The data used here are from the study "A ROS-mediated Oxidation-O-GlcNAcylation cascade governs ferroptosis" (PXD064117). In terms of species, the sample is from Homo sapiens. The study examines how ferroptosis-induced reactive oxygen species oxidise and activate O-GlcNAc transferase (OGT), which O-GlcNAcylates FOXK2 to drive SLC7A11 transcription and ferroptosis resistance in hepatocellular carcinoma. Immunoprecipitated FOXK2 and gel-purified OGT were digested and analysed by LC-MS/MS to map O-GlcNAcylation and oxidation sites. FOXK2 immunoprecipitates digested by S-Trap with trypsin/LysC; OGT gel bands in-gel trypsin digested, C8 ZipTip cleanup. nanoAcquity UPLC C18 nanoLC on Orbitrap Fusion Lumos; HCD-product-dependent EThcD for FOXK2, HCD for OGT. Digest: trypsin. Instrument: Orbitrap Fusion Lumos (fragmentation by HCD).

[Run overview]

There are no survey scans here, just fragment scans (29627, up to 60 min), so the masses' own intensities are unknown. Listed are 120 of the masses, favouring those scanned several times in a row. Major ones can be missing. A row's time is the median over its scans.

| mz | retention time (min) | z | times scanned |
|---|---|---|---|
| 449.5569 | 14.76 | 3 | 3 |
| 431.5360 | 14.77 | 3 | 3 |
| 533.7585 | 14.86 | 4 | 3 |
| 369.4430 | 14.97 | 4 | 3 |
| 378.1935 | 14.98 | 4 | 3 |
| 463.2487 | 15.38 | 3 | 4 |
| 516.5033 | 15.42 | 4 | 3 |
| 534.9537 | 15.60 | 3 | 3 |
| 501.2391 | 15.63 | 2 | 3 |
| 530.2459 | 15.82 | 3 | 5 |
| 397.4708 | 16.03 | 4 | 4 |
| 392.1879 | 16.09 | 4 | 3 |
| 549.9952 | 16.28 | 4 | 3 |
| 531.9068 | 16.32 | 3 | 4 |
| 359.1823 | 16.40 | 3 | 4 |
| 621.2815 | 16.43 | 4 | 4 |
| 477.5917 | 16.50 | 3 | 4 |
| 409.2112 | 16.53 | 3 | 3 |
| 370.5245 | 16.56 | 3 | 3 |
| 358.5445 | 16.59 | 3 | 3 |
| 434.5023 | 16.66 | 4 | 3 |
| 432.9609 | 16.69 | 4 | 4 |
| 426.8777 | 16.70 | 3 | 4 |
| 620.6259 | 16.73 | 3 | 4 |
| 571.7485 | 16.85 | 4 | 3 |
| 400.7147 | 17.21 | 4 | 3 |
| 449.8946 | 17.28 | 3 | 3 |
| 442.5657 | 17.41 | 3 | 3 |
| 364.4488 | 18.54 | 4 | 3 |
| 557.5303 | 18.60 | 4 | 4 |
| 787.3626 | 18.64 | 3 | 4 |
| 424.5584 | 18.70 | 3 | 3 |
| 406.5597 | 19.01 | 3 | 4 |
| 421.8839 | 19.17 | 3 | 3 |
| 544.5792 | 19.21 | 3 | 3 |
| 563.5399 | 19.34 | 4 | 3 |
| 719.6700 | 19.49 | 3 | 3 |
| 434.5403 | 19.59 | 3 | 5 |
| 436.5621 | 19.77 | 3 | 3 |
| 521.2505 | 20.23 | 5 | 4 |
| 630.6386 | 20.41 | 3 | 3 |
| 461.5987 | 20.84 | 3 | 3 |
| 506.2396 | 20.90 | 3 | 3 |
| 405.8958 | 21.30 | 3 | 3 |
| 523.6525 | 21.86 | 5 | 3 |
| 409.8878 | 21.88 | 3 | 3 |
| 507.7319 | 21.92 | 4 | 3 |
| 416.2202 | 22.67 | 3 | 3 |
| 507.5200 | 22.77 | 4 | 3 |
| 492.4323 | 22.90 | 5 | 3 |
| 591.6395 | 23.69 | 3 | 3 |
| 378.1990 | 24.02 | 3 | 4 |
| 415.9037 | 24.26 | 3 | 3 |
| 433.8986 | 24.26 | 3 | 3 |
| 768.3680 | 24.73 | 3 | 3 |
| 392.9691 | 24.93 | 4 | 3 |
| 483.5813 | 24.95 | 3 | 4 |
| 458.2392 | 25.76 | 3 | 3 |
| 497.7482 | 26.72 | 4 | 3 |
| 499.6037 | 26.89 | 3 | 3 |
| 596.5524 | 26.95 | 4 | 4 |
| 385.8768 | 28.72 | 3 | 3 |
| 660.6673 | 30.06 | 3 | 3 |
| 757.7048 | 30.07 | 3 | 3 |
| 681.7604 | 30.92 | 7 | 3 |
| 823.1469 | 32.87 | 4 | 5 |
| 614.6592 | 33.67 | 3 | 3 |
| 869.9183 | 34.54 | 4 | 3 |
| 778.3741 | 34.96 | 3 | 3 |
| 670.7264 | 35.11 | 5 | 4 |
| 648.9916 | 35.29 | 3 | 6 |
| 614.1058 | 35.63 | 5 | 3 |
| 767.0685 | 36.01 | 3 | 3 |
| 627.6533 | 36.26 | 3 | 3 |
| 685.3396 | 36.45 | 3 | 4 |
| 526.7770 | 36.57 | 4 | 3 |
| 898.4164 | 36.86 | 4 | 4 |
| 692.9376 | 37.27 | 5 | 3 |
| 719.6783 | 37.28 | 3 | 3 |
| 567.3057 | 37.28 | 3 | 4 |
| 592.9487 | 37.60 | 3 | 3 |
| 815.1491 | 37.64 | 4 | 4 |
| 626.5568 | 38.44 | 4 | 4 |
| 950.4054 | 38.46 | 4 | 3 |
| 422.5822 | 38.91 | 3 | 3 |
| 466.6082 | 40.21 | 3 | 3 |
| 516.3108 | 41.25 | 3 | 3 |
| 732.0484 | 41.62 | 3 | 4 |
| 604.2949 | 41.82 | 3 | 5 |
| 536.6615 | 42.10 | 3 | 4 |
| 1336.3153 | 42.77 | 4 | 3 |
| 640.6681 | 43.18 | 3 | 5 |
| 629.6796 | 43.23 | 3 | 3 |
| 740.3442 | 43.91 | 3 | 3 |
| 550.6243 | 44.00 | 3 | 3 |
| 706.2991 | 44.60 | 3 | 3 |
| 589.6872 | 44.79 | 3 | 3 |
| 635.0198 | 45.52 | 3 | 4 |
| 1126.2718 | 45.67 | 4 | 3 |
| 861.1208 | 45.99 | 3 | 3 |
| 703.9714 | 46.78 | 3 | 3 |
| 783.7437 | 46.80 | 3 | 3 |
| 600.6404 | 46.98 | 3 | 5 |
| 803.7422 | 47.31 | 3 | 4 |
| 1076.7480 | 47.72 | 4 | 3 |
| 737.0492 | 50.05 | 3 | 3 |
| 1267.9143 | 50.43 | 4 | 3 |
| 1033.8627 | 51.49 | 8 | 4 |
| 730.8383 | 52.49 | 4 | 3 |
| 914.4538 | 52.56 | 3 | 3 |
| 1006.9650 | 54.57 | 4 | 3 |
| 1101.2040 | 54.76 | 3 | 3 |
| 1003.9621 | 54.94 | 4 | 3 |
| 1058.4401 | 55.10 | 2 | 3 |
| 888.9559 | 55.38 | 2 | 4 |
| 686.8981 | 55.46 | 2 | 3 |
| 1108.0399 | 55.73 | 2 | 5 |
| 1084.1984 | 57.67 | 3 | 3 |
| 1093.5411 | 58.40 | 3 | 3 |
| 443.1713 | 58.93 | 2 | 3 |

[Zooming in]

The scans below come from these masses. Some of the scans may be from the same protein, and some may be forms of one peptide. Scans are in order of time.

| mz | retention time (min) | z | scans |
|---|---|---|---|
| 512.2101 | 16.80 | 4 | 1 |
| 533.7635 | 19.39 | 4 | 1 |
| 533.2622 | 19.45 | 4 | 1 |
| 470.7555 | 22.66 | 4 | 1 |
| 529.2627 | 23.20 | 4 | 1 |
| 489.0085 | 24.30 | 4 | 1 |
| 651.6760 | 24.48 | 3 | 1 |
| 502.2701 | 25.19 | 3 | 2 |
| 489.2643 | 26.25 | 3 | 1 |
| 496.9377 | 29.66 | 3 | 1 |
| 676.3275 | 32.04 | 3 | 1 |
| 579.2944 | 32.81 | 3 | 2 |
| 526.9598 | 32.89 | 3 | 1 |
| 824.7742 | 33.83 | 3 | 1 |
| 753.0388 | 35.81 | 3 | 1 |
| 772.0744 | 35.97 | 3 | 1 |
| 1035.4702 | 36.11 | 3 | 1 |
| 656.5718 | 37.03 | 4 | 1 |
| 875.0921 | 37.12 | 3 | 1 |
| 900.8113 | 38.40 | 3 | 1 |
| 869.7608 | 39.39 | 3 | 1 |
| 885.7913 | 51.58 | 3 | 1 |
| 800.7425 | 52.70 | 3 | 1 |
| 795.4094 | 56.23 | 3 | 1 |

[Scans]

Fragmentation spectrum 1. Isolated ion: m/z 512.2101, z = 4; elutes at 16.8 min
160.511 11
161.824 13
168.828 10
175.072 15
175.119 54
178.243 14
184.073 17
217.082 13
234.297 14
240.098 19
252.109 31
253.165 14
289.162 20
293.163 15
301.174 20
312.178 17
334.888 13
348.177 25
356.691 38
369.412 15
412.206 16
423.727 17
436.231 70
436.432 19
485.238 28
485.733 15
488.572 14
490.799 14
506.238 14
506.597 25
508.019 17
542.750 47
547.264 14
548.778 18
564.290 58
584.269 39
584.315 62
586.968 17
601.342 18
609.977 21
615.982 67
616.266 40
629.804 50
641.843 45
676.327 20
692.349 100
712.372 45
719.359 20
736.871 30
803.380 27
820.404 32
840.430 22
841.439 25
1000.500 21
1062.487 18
Identified fragments:
y1	175.119
y2	312.178
y7^2	485.238
y8^2	542.750
y9^2	616.266
y9-64^2	584.269
Assignment: GQHEM(ox)SEM(ox)DGRWEEHR
Certainty: 90%

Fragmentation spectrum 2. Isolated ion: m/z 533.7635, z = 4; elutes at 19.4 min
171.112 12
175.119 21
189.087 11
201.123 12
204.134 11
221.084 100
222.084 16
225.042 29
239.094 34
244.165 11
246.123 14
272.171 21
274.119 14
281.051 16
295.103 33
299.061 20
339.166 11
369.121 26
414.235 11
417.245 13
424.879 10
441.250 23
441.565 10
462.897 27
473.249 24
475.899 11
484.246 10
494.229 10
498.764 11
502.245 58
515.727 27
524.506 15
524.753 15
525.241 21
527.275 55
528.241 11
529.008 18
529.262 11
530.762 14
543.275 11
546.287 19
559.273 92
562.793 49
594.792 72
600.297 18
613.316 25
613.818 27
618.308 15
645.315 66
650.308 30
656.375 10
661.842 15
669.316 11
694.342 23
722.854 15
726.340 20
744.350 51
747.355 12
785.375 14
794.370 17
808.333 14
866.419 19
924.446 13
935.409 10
Identified fragments:
y1	175.119
y2	272.171
y8^2	473.249
y9^2	530.762
y10^2	559.273
y11^2	594.792
y12^2	645.315
y13^3	462.897
b4	414.235
b5	543.275
b6	600.297
b8	744.350
y8-64^2	441.250
y9-64^2	498.764
y10-64^2	527.275
y11-64^2	562.793
y12-64^2	613.316
y16-18^2	785.375
b7-18	669.316
b8-18	726.340
b10-18	924.446
prec-17^4	529.008
prec-17^4+i	529.262
y12-64^2+i	613.818
Assignment: KVADEGSGPTAGDM(ox)AGLERPR as its M+2 isotope
Certainty: 99%

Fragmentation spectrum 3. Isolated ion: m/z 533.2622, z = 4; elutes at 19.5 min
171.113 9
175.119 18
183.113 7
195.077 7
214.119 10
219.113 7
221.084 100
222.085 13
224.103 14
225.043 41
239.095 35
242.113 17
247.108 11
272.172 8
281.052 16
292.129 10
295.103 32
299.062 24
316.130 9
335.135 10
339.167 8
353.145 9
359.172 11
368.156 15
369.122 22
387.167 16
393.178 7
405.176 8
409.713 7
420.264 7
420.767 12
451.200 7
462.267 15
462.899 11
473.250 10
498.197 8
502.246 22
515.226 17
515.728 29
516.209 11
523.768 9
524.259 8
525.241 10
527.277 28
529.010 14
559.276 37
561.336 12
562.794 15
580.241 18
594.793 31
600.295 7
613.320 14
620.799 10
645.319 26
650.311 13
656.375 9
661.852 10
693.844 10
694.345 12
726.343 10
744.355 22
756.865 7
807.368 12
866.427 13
Identified fragments:
y1	175.119
y2	272.172
y8^2	473.250
y10^2	559.276
y11^2	594.793
y12^2	645.319
y13^2	693.844
y13^3	462.899
b6	600.295
b8	744.355
y10-64^2	527.277
y11-64^2	562.794
y12-64^2	613.320
y15-18^2	756.865
b8-18	726.343
prec-17^4	529.010
int(SGP-18)	224.103
int(SGP)	242.113
y13^2+i	694.345
Assignment: KVADEGSGPTAGDM(ox)AGLERPR
Certainty: 90%

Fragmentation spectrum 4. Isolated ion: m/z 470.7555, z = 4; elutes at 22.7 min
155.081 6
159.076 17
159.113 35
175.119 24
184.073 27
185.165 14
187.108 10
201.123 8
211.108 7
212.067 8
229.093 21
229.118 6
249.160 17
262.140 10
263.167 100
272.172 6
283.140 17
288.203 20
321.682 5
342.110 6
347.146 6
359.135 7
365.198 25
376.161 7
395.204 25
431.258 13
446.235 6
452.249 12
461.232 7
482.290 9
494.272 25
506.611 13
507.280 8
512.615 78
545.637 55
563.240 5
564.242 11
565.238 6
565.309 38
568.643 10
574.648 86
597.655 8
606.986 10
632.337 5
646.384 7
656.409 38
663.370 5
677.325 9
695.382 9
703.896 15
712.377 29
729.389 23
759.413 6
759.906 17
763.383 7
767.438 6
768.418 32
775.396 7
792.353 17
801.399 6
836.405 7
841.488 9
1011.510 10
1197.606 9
Identified fragments:
y1	175.119
y2	272.172
y4^2	263.167
y8^2	482.290
y11^2	646.384
y11^3	431.258
y12^2	703.896
y13^2	768.418
y13^3	512.615
y14^3	545.637
y15^3	574.648
b2	159.076
y12-17^2	695.382
y13-18^2	759.413
y13-17^2	759.906
int(SV-28)	159.113
int(SV)	187.108
int(VE-28)	201.123
int(VE-18)	211.108
int(VE)	229.118
Assignment: ASSVEDTARPLVEPRPR
Certainty: 99%

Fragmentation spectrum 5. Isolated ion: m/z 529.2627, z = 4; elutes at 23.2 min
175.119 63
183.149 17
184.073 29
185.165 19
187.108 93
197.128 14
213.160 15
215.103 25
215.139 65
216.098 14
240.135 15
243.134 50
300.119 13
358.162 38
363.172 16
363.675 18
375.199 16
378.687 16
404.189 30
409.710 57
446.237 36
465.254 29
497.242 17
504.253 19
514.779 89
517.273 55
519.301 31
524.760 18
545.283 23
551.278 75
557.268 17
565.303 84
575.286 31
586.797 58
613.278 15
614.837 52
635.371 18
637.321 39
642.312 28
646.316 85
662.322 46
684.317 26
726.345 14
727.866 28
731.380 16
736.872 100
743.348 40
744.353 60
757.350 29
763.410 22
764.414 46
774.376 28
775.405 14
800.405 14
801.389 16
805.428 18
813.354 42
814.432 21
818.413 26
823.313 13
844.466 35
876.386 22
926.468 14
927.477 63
Against scan 3, the neutral mass is about 16.00 Da lighter. Shared peaks include that scan's b8 and y1. Shifted by that mass, divided by the ion's charge: that scan's y8^2 to 465.254, y10^2 to 551.278, y11^2 to 586.797, y12^2 to 637.321.
Identified fragments:
y1	175.119
y8^2	465.254
y10^2	551.278
y11^2	586.797
y12^2	637.321
y20^4	497.242
b8	744.353
b8-18	726.345
b8-18^2	363.675
prec-18^4	524.760
Assignment: KVADEGSGPTAGDMAGLERPR
Certainty: 90%
Probably mixed in: TNEKVELQELNDR, charge 3, m/z 529.94; its peaks: b2 216.098, y3 404.189, y4 517.273, y5 646.316, y6 774.376, b7 814.432

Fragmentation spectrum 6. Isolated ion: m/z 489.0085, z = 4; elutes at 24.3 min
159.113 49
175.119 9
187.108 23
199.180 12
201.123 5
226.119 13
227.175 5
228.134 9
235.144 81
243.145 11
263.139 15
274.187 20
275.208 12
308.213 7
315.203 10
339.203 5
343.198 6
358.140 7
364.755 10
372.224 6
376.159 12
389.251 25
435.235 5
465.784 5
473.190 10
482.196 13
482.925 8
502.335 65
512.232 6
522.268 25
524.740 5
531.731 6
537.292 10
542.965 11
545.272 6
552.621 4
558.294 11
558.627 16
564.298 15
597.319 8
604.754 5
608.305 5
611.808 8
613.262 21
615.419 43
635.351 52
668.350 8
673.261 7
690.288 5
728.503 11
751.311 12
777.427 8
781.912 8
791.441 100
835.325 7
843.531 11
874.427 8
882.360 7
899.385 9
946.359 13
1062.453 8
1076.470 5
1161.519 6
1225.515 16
Identified fragments:
y2	275.208
y3	389.251
y4	502.335
y5	615.419
y5^2	308.213
y6	728.503
y6^2	364.755
y7	843.531
y8^2	465.784
y13^2	781.912
y14^3	564.298
y15^3	597.319
b2	263.139
b8^2	512.232
b10	1225.515
b10^2	613.262
y3-17	372.224
b10-64	1161.519
b10-17^2	604.754
a2	235.144
Assignment: YVQM(ox)REEASDLLLNKK
Certainty: 99%

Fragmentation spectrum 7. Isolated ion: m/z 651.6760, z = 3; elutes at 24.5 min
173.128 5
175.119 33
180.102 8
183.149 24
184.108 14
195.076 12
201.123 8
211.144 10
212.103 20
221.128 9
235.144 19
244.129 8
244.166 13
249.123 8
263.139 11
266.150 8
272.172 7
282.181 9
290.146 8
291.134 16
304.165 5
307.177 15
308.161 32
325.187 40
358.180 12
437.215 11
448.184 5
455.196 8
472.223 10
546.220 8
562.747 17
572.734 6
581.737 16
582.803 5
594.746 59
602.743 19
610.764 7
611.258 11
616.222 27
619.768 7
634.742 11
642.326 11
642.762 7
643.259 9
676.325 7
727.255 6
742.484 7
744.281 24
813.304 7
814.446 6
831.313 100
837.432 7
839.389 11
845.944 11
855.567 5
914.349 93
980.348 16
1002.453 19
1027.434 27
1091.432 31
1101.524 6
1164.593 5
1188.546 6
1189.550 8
Identified fragments:
y14^2	845.944
b2	263.139
y14-17^2	837.432
b5-18	676.325
a2	235.144
Assignment: YVQM(ox)REEASDLLLNKK
Certainty: 60%
Probably mixed in: ISVYYNEATGGK, charge 2, m/z 651.32; its peaks: b2 201.123, y8 839.389, y9 1002.453, y10 1101.524, y11 1188.546

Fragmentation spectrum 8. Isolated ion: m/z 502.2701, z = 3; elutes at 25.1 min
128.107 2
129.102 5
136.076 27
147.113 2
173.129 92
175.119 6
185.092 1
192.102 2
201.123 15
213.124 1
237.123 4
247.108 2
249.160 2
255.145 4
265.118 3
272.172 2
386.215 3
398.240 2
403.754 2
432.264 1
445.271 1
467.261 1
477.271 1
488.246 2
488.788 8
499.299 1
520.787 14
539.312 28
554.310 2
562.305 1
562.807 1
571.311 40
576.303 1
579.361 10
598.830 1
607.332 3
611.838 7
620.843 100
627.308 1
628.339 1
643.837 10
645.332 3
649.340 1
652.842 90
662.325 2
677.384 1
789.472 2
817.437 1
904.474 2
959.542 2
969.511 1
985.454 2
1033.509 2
Identified fragments:
y1	175.119
y2	272.172
y5	579.361
y7^2	403.754
y8^2	477.271
y9^2	520.787
y10^2	571.311
y11^2	652.842
b2	201.123
y2-17	255.145
y7-17	789.472
y8-64^2	445.271
y9-64^2	488.788
y10-64^2	539.312
y10-18^2	562.305
y11-64^2	620.843
y11-18^2	643.837
a2	173.129
int(YT-28)	237.123
int(YT-18)	247.108
int(YT)	265.118
imm Y	136.076
y10-18^2+i	562.807
Assignment: SLYTSM(ox)ARPPLPR
Certainty: 99%

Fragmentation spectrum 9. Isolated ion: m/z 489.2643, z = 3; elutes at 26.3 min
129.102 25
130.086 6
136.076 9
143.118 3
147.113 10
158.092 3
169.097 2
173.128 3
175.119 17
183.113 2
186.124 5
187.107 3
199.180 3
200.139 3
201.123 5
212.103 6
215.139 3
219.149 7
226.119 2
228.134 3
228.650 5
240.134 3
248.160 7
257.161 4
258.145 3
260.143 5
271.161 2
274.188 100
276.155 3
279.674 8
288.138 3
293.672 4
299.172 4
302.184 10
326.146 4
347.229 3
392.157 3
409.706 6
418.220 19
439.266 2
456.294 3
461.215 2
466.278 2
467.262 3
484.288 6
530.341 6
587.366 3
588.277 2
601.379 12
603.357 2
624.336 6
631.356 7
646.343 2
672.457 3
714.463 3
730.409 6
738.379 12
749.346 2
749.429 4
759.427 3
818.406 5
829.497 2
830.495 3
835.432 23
Identified fragments:
y1	147.113
y2	248.160
y3	347.229
y5	624.336
y6	738.379
y7	835.432
y7^2	418.220
b2	186.124
b5	484.288
b6	631.356
y1-18	129.102
y1-17	130.086
y7-17	818.406
y7-17^2	409.706
b2-17	169.097
b5-18	466.278
b5-17	467.262
a5	456.294
int(QGL)	299.172
int(PNN)	326.146
int(NNY)	392.157
int(PNNYV)	588.277
imm Y	136.076
Assignment: GKQGLFPNNYVTK
Certainty: 99%

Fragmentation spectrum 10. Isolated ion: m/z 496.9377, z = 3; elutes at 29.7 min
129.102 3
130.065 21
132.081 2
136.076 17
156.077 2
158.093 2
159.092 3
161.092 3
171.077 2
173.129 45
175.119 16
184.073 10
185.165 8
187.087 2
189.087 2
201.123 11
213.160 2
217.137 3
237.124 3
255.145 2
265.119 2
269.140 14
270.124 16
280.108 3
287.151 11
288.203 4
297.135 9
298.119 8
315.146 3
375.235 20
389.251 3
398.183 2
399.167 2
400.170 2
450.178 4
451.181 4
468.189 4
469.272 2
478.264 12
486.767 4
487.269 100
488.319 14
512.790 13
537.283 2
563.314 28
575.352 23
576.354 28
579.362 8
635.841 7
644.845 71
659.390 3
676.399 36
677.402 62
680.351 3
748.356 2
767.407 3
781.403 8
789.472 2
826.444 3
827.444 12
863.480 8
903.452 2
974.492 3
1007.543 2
Relative to scan 8, this peptide measures about 16.00 Da lighter. Shared peaks include scan 8's b2, y1 and y5. Shifted by that mass, divided by the ion's charge: that scan's y8^2 to 469.272, y9^2 to 512.790, y10^2 to 563.314, y11^2 to 644.845.
Identified fragments:
y1	175.119
y5	579.362
y8^2	469.272
y9^2	512.790
y10^2	563.314
y11^2	644.845
b2	201.123
y1-17	158.093
y2-17	255.145
y7-17	789.472
y9-17	1007.543
y11-18^2	635.841
a2	173.129
imm Y	136.076
Assignment: SLYTSMARPPLPR
Certainty: 99%
Probably mixed in: QWTSLSLR, charge 2, m/z 495.77; its peaks: y2 288.203, b2 315.146, y3 375.235, y4 488.319, y5 575.352, y6 676.399

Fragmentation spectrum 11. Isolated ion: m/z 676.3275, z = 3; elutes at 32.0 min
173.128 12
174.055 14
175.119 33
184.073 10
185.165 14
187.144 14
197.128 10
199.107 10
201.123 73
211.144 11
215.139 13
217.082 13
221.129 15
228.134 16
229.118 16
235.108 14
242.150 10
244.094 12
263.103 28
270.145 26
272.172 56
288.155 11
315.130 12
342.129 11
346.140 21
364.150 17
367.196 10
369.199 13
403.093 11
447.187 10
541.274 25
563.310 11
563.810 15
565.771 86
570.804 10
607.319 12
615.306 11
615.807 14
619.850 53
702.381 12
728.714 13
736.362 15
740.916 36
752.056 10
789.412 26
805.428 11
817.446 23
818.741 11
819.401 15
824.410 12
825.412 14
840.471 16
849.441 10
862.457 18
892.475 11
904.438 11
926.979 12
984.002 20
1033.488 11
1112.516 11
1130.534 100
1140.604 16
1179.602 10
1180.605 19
Identified fragments:
y1	175.119
y3	369.199
y6	702.381
y7	789.412
y8	904.438
y9	1033.488
y10	1130.534
y10^2	565.771
y11^2	615.306
b2	263.103
b3	364.150
y10-18	1112.516
b3-18	346.140
a2	235.108
int(SSL-18)	270.145
int(SSL)	288.155
int(PED)	342.129
y11^2+i	615.807
Assignment: FDTFSSLVPEDSPHVGHR
Certainty: 99%

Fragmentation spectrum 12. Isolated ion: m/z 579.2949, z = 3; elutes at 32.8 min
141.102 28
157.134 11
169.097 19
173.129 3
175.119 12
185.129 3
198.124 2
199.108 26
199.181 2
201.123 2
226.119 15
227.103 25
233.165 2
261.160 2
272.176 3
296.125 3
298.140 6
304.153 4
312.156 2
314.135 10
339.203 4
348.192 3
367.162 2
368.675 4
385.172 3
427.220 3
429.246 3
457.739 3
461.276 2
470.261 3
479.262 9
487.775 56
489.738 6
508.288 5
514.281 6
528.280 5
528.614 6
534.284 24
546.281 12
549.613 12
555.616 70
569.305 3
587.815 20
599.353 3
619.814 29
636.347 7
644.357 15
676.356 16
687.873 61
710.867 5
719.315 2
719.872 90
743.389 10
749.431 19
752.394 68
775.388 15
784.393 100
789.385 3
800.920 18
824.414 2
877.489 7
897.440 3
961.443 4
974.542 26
Identified fragments:
y1	175.119
y4^2	304.153
y5^2	368.675
y7^2	489.738
y8^2	546.281
y9^2	619.814
y10^2	676.356
y11^2	719.872
y12^2	784.393
y13^3	555.616
b2	169.097
b3	298.140
b4	385.172
y5-17	719.315
y7-17	961.443
y7-64^2	457.739
y8-64^2	514.281
y9-64^2	587.815
y10-64^2	644.357
y11-64^2	687.873
y11-18^2	710.867
y12-64^2	752.394
y12-18^2	775.388
y13-17^2	824.414
b4-18	367.162
a2	141.102
int(PES-18)	296.125
int(PES)	314.135
int(SLF)	348.192
int(PESL)	427.220
int(SLFL)	461.276
Assignment: APESLFLLEEM(ox)RER
Certainty: 99%

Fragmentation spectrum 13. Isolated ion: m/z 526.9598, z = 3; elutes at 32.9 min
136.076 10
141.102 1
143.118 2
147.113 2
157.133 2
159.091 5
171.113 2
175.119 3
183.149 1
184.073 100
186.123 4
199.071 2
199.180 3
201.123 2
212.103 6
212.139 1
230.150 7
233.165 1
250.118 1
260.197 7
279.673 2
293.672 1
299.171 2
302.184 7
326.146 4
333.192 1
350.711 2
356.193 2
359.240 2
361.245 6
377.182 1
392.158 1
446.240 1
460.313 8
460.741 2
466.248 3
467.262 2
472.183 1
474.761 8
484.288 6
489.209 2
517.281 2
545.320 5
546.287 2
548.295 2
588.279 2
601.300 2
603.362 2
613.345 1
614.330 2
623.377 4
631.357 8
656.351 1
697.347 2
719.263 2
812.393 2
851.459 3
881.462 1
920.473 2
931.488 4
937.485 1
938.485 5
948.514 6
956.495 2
Relative to scan 9, the neutral mass is about 113.09 Da heavier. Recurring here: that scan's b2, b5 and b6. Shifted by that mass: that scan's y1 to 260.197 (y2 here), y2 to 361.245 (y3 here), y3 to 460.313 (y4 here), y6 to 851.459 (y7 here), y7 to 948.514 (y8 here).
Identified fragments:
y2	260.197
y3	361.245
y4	460.313
y5	623.377
y7	851.459
y8	948.514
y8^2	474.761
y9^2	548.295
b2	186.123
b5	484.288
b6	631.357
b9	956.495
y8-17	931.488
y8-17^2	466.248
b5-17	467.262
b6-18	613.345
b6-17	614.330
b7-17^2	356.193
b9-18	938.485
b11-17^2	601.300
a6	603.362
int(QGL)	299.171
int(PNN)	326.146
int(NYV)	377.182
int(NNY)	392.158
int(QGLF)	446.240
int(PNNY)	489.209
int(PNNYV)	588.279
imm Y	136.076
Assignment: GKQGLFPNNYVTKI
Certainty: 99%

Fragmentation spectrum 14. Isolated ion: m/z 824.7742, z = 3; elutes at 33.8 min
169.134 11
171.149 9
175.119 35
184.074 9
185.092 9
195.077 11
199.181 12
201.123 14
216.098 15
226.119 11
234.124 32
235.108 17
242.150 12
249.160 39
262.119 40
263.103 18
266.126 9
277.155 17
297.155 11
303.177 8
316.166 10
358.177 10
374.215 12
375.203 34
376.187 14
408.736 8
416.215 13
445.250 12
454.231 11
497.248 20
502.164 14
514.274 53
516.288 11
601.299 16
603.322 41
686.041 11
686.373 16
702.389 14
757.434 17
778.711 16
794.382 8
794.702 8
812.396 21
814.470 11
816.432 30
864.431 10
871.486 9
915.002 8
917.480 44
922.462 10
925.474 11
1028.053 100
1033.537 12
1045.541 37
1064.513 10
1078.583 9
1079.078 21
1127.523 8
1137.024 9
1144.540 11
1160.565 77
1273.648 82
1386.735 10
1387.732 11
Identified fragments:
y1	175.119
y8	814.470
y14^2	757.434
y16^2	871.486
y17^2	915.002
y19^2	1028.053
y20^2	1078.583
b4	416.215
b3-18	297.155
y20^2+i	1079.078
Assignment: VSQTPESLDFLKVPDQGAAGVRR as its M+2 isotope
Certainty: 90%

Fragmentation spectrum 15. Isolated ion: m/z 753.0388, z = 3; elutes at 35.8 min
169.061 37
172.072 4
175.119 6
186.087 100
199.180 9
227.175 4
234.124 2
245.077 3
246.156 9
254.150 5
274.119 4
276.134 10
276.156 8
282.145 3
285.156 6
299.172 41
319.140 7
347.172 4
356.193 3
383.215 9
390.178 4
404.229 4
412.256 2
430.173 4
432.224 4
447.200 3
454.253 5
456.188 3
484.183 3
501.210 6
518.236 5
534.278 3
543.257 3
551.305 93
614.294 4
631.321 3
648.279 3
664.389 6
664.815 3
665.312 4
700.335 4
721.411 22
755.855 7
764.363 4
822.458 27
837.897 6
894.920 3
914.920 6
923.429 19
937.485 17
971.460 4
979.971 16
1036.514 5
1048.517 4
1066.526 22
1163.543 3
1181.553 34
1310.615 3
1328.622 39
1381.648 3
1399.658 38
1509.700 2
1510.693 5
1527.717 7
Identified fragments:
y1	175.119
y2	246.156
y3	383.215
y4	454.253
y5	551.305
y5^2	276.156
y6	664.389
y7	721.411
y8	822.458
y9	937.485
y10	1066.526
y11	1181.553
y12	1328.622
y12^2	664.815
y13	1399.658
y13^2	700.335
y14	1527.717
y14^2	764.363
y15^2	837.897
y16^2	894.920
y17^2	923.429
y18^2	979.971
y19^2	1036.514
b2	186.087
b3	299.172
b4	412.256
y5-17	534.278
y10-18	1048.517
y11-18	1163.543
y12-18	1310.615
y13-18	1381.648
y14-18	1509.700
y14-17	1510.693
y14-17^2	755.855
y17-17^2	914.920
y18-17^2	971.460
b2-17	169.061
b3-17	282.145
int(GN)	172.072
int(II-28)	199.180
int(II)	227.175
int(DE)	245.077
int(FQ)	276.134
int(IGN)	285.156
int(GNF)	319.140
int(FQA)	347.172
int(NFQ)	390.178
int(IGNF)	432.224
int(GNFQ)	447.200
y12^2+i	665.312
Assignment: GQIIGNFQAFDEDTGLPAHAR
Certainty: 99%

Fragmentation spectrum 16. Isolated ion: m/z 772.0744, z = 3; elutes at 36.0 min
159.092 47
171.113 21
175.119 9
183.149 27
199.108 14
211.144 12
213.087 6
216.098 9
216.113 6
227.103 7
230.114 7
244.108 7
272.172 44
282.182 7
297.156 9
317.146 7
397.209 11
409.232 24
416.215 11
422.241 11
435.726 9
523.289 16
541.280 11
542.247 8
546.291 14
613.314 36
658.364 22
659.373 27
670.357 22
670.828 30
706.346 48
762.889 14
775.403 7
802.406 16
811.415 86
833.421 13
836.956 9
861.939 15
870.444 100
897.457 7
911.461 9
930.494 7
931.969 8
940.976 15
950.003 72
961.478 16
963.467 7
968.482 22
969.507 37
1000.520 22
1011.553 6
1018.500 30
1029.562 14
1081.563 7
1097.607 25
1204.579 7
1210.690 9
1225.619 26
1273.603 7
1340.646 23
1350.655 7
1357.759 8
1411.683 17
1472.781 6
Identified fragments:
y1	175.119
y7	658.364
y9	870.444
y9^2	435.726
y10	969.507
y11	1097.607
y12	1210.690
y13	1357.759
y14	1472.781
y16^2	836.956
y18^2	950.003
y19^2	1000.520
b4	416.215
b3-18	297.156
int(SQT)	317.146
int(PESLD)	542.247
Assignment: VSQTPESLDFLKVPDQGAAGVR
Certainty: 99%

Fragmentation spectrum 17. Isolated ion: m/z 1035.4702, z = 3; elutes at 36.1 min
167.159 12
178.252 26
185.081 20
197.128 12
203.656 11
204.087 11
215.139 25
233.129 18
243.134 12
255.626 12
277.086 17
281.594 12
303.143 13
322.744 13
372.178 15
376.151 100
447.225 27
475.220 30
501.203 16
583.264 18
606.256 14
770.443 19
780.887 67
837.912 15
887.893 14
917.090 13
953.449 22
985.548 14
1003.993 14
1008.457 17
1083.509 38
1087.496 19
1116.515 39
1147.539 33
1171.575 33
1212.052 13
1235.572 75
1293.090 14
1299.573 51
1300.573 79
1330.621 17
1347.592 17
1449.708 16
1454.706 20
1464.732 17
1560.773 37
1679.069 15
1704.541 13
Identified fragments:
y4	583.264
y8	953.449
y9	1116.515
y13	1560.773
y13^2	780.887
y14^2	837.912
y18^2	1083.509
y20^2	1147.539
y22^2	1293.090
b2	243.134
b3	372.178
b11	1300.573
b4-18	501.203
a2	215.139
Assignment: EIEM(ox)YQGAAQYENPPHIYALADNMYR as its M+1 isotope
Certainty: 90%

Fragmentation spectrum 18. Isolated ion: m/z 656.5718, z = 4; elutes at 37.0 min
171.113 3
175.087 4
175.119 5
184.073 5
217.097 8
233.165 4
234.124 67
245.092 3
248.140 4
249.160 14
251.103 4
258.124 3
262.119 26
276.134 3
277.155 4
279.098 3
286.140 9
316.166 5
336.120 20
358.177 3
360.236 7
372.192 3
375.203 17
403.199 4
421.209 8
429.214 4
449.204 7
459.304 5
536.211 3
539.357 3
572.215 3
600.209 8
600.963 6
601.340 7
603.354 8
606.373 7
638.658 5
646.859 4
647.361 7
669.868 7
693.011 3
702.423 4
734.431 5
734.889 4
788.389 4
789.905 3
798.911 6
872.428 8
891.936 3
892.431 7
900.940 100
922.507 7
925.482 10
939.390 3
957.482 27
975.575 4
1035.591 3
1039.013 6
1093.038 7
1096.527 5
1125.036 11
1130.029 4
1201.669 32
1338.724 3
Identified fragments:
y1	175.119
y3	360.236
y4	459.304
y5	606.373
y6	734.431
y8	975.575
y10	1201.669
y10^2	601.340
y11	1338.724
y11^2	669.868
y13^2	798.911
y14^2	872.428
y15^2	900.940
y15^3	600.963
y16^2	957.482
y16^3	638.658
y17^2	1039.013
y17^3	693.011
y18^2	1096.527
y19^2	1125.036
b2	262.119
b3	375.203
y13-18^2	789.905
y15-18^2	891.936
y15-17^2	892.431
y16-64^2	925.482
y19-64^2	1093.038
b2-17	245.092
b3-17	358.177
a2	234.124
int(IG)	171.113
int(QF-28)	248.140
int(YI-28)	249.160
int(DY-28)	251.103
int(QF)	276.134
int(YI)	277.155
int(DY)	279.098
int(IGD)	286.140
int(GDY)	336.120
int(IGDY)	449.204
Assignment: NFIGDYIGM(ox)EEHPELQQFVGKR
Certainty: 99%

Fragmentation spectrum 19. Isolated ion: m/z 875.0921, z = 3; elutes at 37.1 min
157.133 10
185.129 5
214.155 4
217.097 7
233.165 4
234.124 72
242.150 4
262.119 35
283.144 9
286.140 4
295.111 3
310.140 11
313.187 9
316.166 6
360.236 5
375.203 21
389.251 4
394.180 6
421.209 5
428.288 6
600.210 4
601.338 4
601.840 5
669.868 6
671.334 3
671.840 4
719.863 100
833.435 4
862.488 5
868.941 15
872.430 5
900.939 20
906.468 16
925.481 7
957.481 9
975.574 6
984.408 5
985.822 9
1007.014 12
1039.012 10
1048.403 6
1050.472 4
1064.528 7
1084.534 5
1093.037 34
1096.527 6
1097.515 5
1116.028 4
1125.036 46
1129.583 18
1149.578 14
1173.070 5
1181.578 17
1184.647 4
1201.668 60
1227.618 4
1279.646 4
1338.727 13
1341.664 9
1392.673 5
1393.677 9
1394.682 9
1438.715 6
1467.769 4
The same neutral mass as scan 18, in a different charge state and at about the same time. Shared peaks include that scan's y11, y11^2, y14^2, y15^2, y16^2, y17^2, y18^2 and y19^2.
Identified fragments:
y3	360.236
y7	862.488
y8	975.574
y10	1201.668
y10^2	601.338
y11	1338.727
y11^2	669.868
y12	1467.769
y14^2	872.430
y15^2	900.939
y16^2	957.481
y17^2	1039.012
y18^2	1096.527
y19^2	1125.036
y20^2	1181.578
b2	262.119
b3	375.203
y10-17	1184.647
y15-64^2	868.941
y16-64^2	925.481
y17-64^2	1007.014
y18-64^2	1064.528
y19-64^2	1093.037
y19-18^2	1116.028
y20-64^2	1149.578
y20-17^2	1173.070
a2	234.124
int(LQ-28)	214.155
int(LQ)	242.150
int(IGD)	286.140
y10^2+i	601.840
Assignment: NFIGDYIGM(ox)EEHPELQQFVGKR
Certainty: 99%

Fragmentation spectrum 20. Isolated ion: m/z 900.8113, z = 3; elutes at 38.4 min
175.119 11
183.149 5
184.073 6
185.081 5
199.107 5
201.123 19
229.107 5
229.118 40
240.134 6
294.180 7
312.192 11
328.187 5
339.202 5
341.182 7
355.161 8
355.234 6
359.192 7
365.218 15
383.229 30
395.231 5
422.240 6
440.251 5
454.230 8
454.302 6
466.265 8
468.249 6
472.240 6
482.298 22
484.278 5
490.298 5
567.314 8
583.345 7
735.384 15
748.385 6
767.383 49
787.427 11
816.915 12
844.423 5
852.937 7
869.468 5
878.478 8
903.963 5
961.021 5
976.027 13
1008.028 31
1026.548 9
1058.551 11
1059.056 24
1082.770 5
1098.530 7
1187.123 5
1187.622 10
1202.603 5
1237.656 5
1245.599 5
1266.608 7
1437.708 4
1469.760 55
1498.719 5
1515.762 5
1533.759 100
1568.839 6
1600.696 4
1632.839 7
Identified fragments:
y1	175.119
y4	490.298
y6	748.385
y11	1266.608
y14	1533.759
y14^2	767.383
y15	1632.839
y15^2	816.915
y19^2	1008.028
y20^2	1058.551
y23^2	1187.123
b2	229.118
b3	328.187
b5	472.240
y11-64	1202.603
y14-64	1469.760
y14-64^2	735.384
y19-64^2	976.027
y20-64^2	1026.548
b5-18	454.230
b6-18	567.314
a2	201.123
int(TP)	199.107
int(ITP-18)	294.180
int(ITP)	312.192
int(GSIT)	359.192
int(PLTA)	383.229
int(PLTAV)	482.298
y20^2+i	1059.056
y23^2+i	1187.622
Assignment: VEVGSITPLTAVPGLGEM(ox)GKEETLTR
Certainty: 90%

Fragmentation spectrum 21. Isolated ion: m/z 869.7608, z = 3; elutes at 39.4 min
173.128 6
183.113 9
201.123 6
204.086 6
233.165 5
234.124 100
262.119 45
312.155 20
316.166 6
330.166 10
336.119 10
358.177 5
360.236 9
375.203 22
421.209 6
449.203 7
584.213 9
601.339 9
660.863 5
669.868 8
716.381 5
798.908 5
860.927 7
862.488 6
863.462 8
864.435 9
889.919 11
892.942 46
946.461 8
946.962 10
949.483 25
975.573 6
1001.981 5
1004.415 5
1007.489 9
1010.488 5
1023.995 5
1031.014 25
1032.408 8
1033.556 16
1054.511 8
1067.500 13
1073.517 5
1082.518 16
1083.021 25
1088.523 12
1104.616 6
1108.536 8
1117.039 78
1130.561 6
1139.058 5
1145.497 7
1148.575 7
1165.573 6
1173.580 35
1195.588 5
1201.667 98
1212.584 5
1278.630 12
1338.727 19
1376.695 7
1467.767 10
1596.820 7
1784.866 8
Against scan 19, the neutral mass is about 15.99 Da lighter. Recurring here: that scan's y3, y7, y8, y10, y10^2, y11, y11^2 and y12. Shifted by that mass, divided by the ion's charge: scan 19's y14^2 to 864.435, y15^2 to 892.942, y16^2 to 949.483, y17^2 to 1031.014, y18^2 to 1088.523.
Identified fragments:
y3	360.236
y7	862.488
y8	975.573
y9	1104.616
y10	1201.667
y10^2	601.339
y11	1338.727
y11^2	669.868
y12	1467.767
y13	1596.820
y13^2	798.908
y14^2	864.435
y15	1784.866
y15^2	892.942
y16^2	949.483
y17^2	1031.014
y18^2	1088.523
y19^2	1117.039
y20^2	1173.580
b2	262.119
b3	375.203
y11-18^2	660.863
y19-17^2	1108.536
b3-17	358.177
a2	234.124
int(GDY)	336.119
int(IGDY)	449.203
Assignment: NFIGDYIGMEEHPELQQFVGKR
Certainty: 99%

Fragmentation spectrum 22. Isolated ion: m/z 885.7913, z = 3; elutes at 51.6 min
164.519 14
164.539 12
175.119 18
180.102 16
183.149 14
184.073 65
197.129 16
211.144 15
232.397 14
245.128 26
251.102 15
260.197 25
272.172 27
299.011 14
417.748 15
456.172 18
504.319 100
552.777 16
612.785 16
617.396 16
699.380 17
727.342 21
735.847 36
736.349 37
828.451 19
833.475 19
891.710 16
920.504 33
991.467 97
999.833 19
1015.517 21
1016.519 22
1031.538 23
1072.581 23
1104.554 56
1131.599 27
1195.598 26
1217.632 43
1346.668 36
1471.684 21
Identified fragments:
y2	260.197
y4	504.319
y5	617.396
y7	833.475
y8	920.504
y10	1195.598
b8	991.467
b9	1104.554
b9^2	552.777
b10	1217.632
b11	1346.668
y9-17	1031.538
y10-64	1131.599
int(LP-28)	183.149
int(LP)	211.144
int(PF)	245.128
Assignment: NRDVLFMDLIELM(ox)QSSELPFIK as its M+1 isotope
Certainty: 90%

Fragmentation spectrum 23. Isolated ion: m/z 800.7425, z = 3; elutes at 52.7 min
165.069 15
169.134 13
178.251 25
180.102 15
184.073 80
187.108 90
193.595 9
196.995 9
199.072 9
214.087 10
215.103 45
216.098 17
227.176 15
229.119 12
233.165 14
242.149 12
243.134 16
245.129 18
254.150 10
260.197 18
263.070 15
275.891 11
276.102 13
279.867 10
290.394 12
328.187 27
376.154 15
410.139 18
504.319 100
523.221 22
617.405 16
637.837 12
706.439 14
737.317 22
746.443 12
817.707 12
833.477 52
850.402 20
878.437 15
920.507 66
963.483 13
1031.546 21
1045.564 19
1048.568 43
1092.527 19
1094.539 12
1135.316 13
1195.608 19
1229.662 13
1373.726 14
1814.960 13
Identified fragments:
y2	260.197
y4	504.319
y5	617.405
y6	746.443
y7	833.477
y8	920.507
y9	1048.568
y10	1195.608
b2	215.103
b3	328.187
b6	737.317
b7	850.402
b8	963.483
b9	1092.527
y9-17	1031.546
y12-64	1373.726
a2	187.108
int(QS)	216.098
int(LI)	227.176
int(DL)	229.119
int(IE)	243.134
int(PF)	245.129
int(M(ox)D)	263.070
int(M(ox)Q)	276.102
int(M(ox)DL)	376.154
int(FM(ox)D)	410.139
int(LFM(ox)D)	523.221
Assignment: DVLFM(ox)DLIELM(ox)QSSELPFIK
Certainty: 99%

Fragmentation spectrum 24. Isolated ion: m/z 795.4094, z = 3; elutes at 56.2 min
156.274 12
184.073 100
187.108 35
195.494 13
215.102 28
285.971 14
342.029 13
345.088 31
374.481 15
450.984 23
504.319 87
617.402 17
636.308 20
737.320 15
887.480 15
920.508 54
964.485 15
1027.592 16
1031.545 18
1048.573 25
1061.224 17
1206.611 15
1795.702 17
Against scan 23, this peptide measures about 16.00 Da lighter. Recurring here: that scan's b2, b6, y4, y5, y8 and y9.
Identified fragments:
y4	504.319
y5	617.402
y8	920.508
y9	1048.573
b2	215.102
b6	737.320
y9-17	1031.545
a2	187.108
Assignment: DVLFM(ox)DLIELMQSSELPFIK
Certainty: 85%

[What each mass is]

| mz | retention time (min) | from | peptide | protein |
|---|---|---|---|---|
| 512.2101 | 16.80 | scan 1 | GQHEM(ox)SEM(ox)DGRWEEHR | DSG2 |
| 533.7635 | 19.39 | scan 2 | KVADEGSGPTAGDM(ox)AGLERPR as its M+2 isotope | KIAA1671 |
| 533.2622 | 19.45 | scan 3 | KVADEGSGPTAGDM(ox)AGLERPR | KIAA1671 |
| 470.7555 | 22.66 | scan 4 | ASSVEDTARPLVEPRPR | KIAA1671 |
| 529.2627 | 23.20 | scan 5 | KVADEGSGPTAGDMAGLERPR | KIAA1671 |
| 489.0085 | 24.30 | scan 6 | YVQM(ox)REEASDLLLNKK | MYO1E |
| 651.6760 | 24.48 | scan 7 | YVQM(ox)REEASDLLLNKK (uncertain) | MYO1E, if the peptide is right |
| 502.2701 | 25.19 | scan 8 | SLYTSM(ox)ARPPLPR | MYO1E |
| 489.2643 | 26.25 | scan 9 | GKQGLFPNNYVTK | MYO1E |
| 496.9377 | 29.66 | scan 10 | SLYTSMARPPLPR | MYO1E |
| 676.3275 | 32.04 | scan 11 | FDTFSSLVPEDSPHVGHR | KIAA1671 |
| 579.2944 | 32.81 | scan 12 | APESLFLLEEM(ox)RER | MYO1E |
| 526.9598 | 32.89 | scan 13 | GKQGLFPNNYVTKI | MYO1E |
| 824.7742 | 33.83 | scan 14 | VSQTPESLDFLKVPDQGAAGVRR as its M+2 isotope | MYO1E |
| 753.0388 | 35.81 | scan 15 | GQIIGNFQAFDEDTGLPAHAR | DSG2 |
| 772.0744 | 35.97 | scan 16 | VSQTPESLDFLKVPDQGAAGVR | MYO1E |
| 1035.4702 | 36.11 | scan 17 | EIEM(ox)YQGAAQYENPPHIYALADNMYR as its M+1 isotope | MYO1E |
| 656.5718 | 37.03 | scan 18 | NFIGDYIGM(ox)EEHPELQQFVGKR | MYO1E |
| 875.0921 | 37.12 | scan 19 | NFIGDYIGM(ox)EEHPELQQFVGKR | MYO1E |
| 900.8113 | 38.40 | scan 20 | VEVGSITPLTAVPGLGEM(ox)GKEETLTR | KIAA1671 |
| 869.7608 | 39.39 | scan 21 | NFIGDYIGMEEHPELQQFVGKR | MYO1E |
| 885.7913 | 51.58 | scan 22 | NRDVLFMDLIELM(ox)QSSELPFIK as its M+1 isotope | MYO1E |
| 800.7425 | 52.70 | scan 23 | DVLFM(ox)DLIELM(ox)QSSELPFIK | MYO1E |
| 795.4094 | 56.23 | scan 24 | DVLFM(ox)DLIELMQSSELPFIK | MYO1E |

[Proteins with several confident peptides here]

- Scans 1 and 15: 2 peptides of Desmoglein-2 (DSG2, Q14126). These scans cover residues 407-427 and 707-722 of its 1118 residues.
- Scans 2, 3, 4, 5, 11 and 20: 4 peptides of Uncharacterized protein KIAA1671 (KIAA1671, Q9BY89). These scans cover residues 5-30, 221-237, 300-320 and 958-975 of its 1806 residues.
- Scans 6, 8, 9, 10, 12, 13, 14, 16, 17, 18, 19, 21, 22, 23 and 24: 11 peptides of Unconventional myosin-Ie (MYO1E, Q12965). These scans cover residues 72-97, 522-543, 680-693, 715-730, 740-761, 987-999, 1008-1030 and 1095-1108 of its 1108 residues. Scan 7 may belong here too.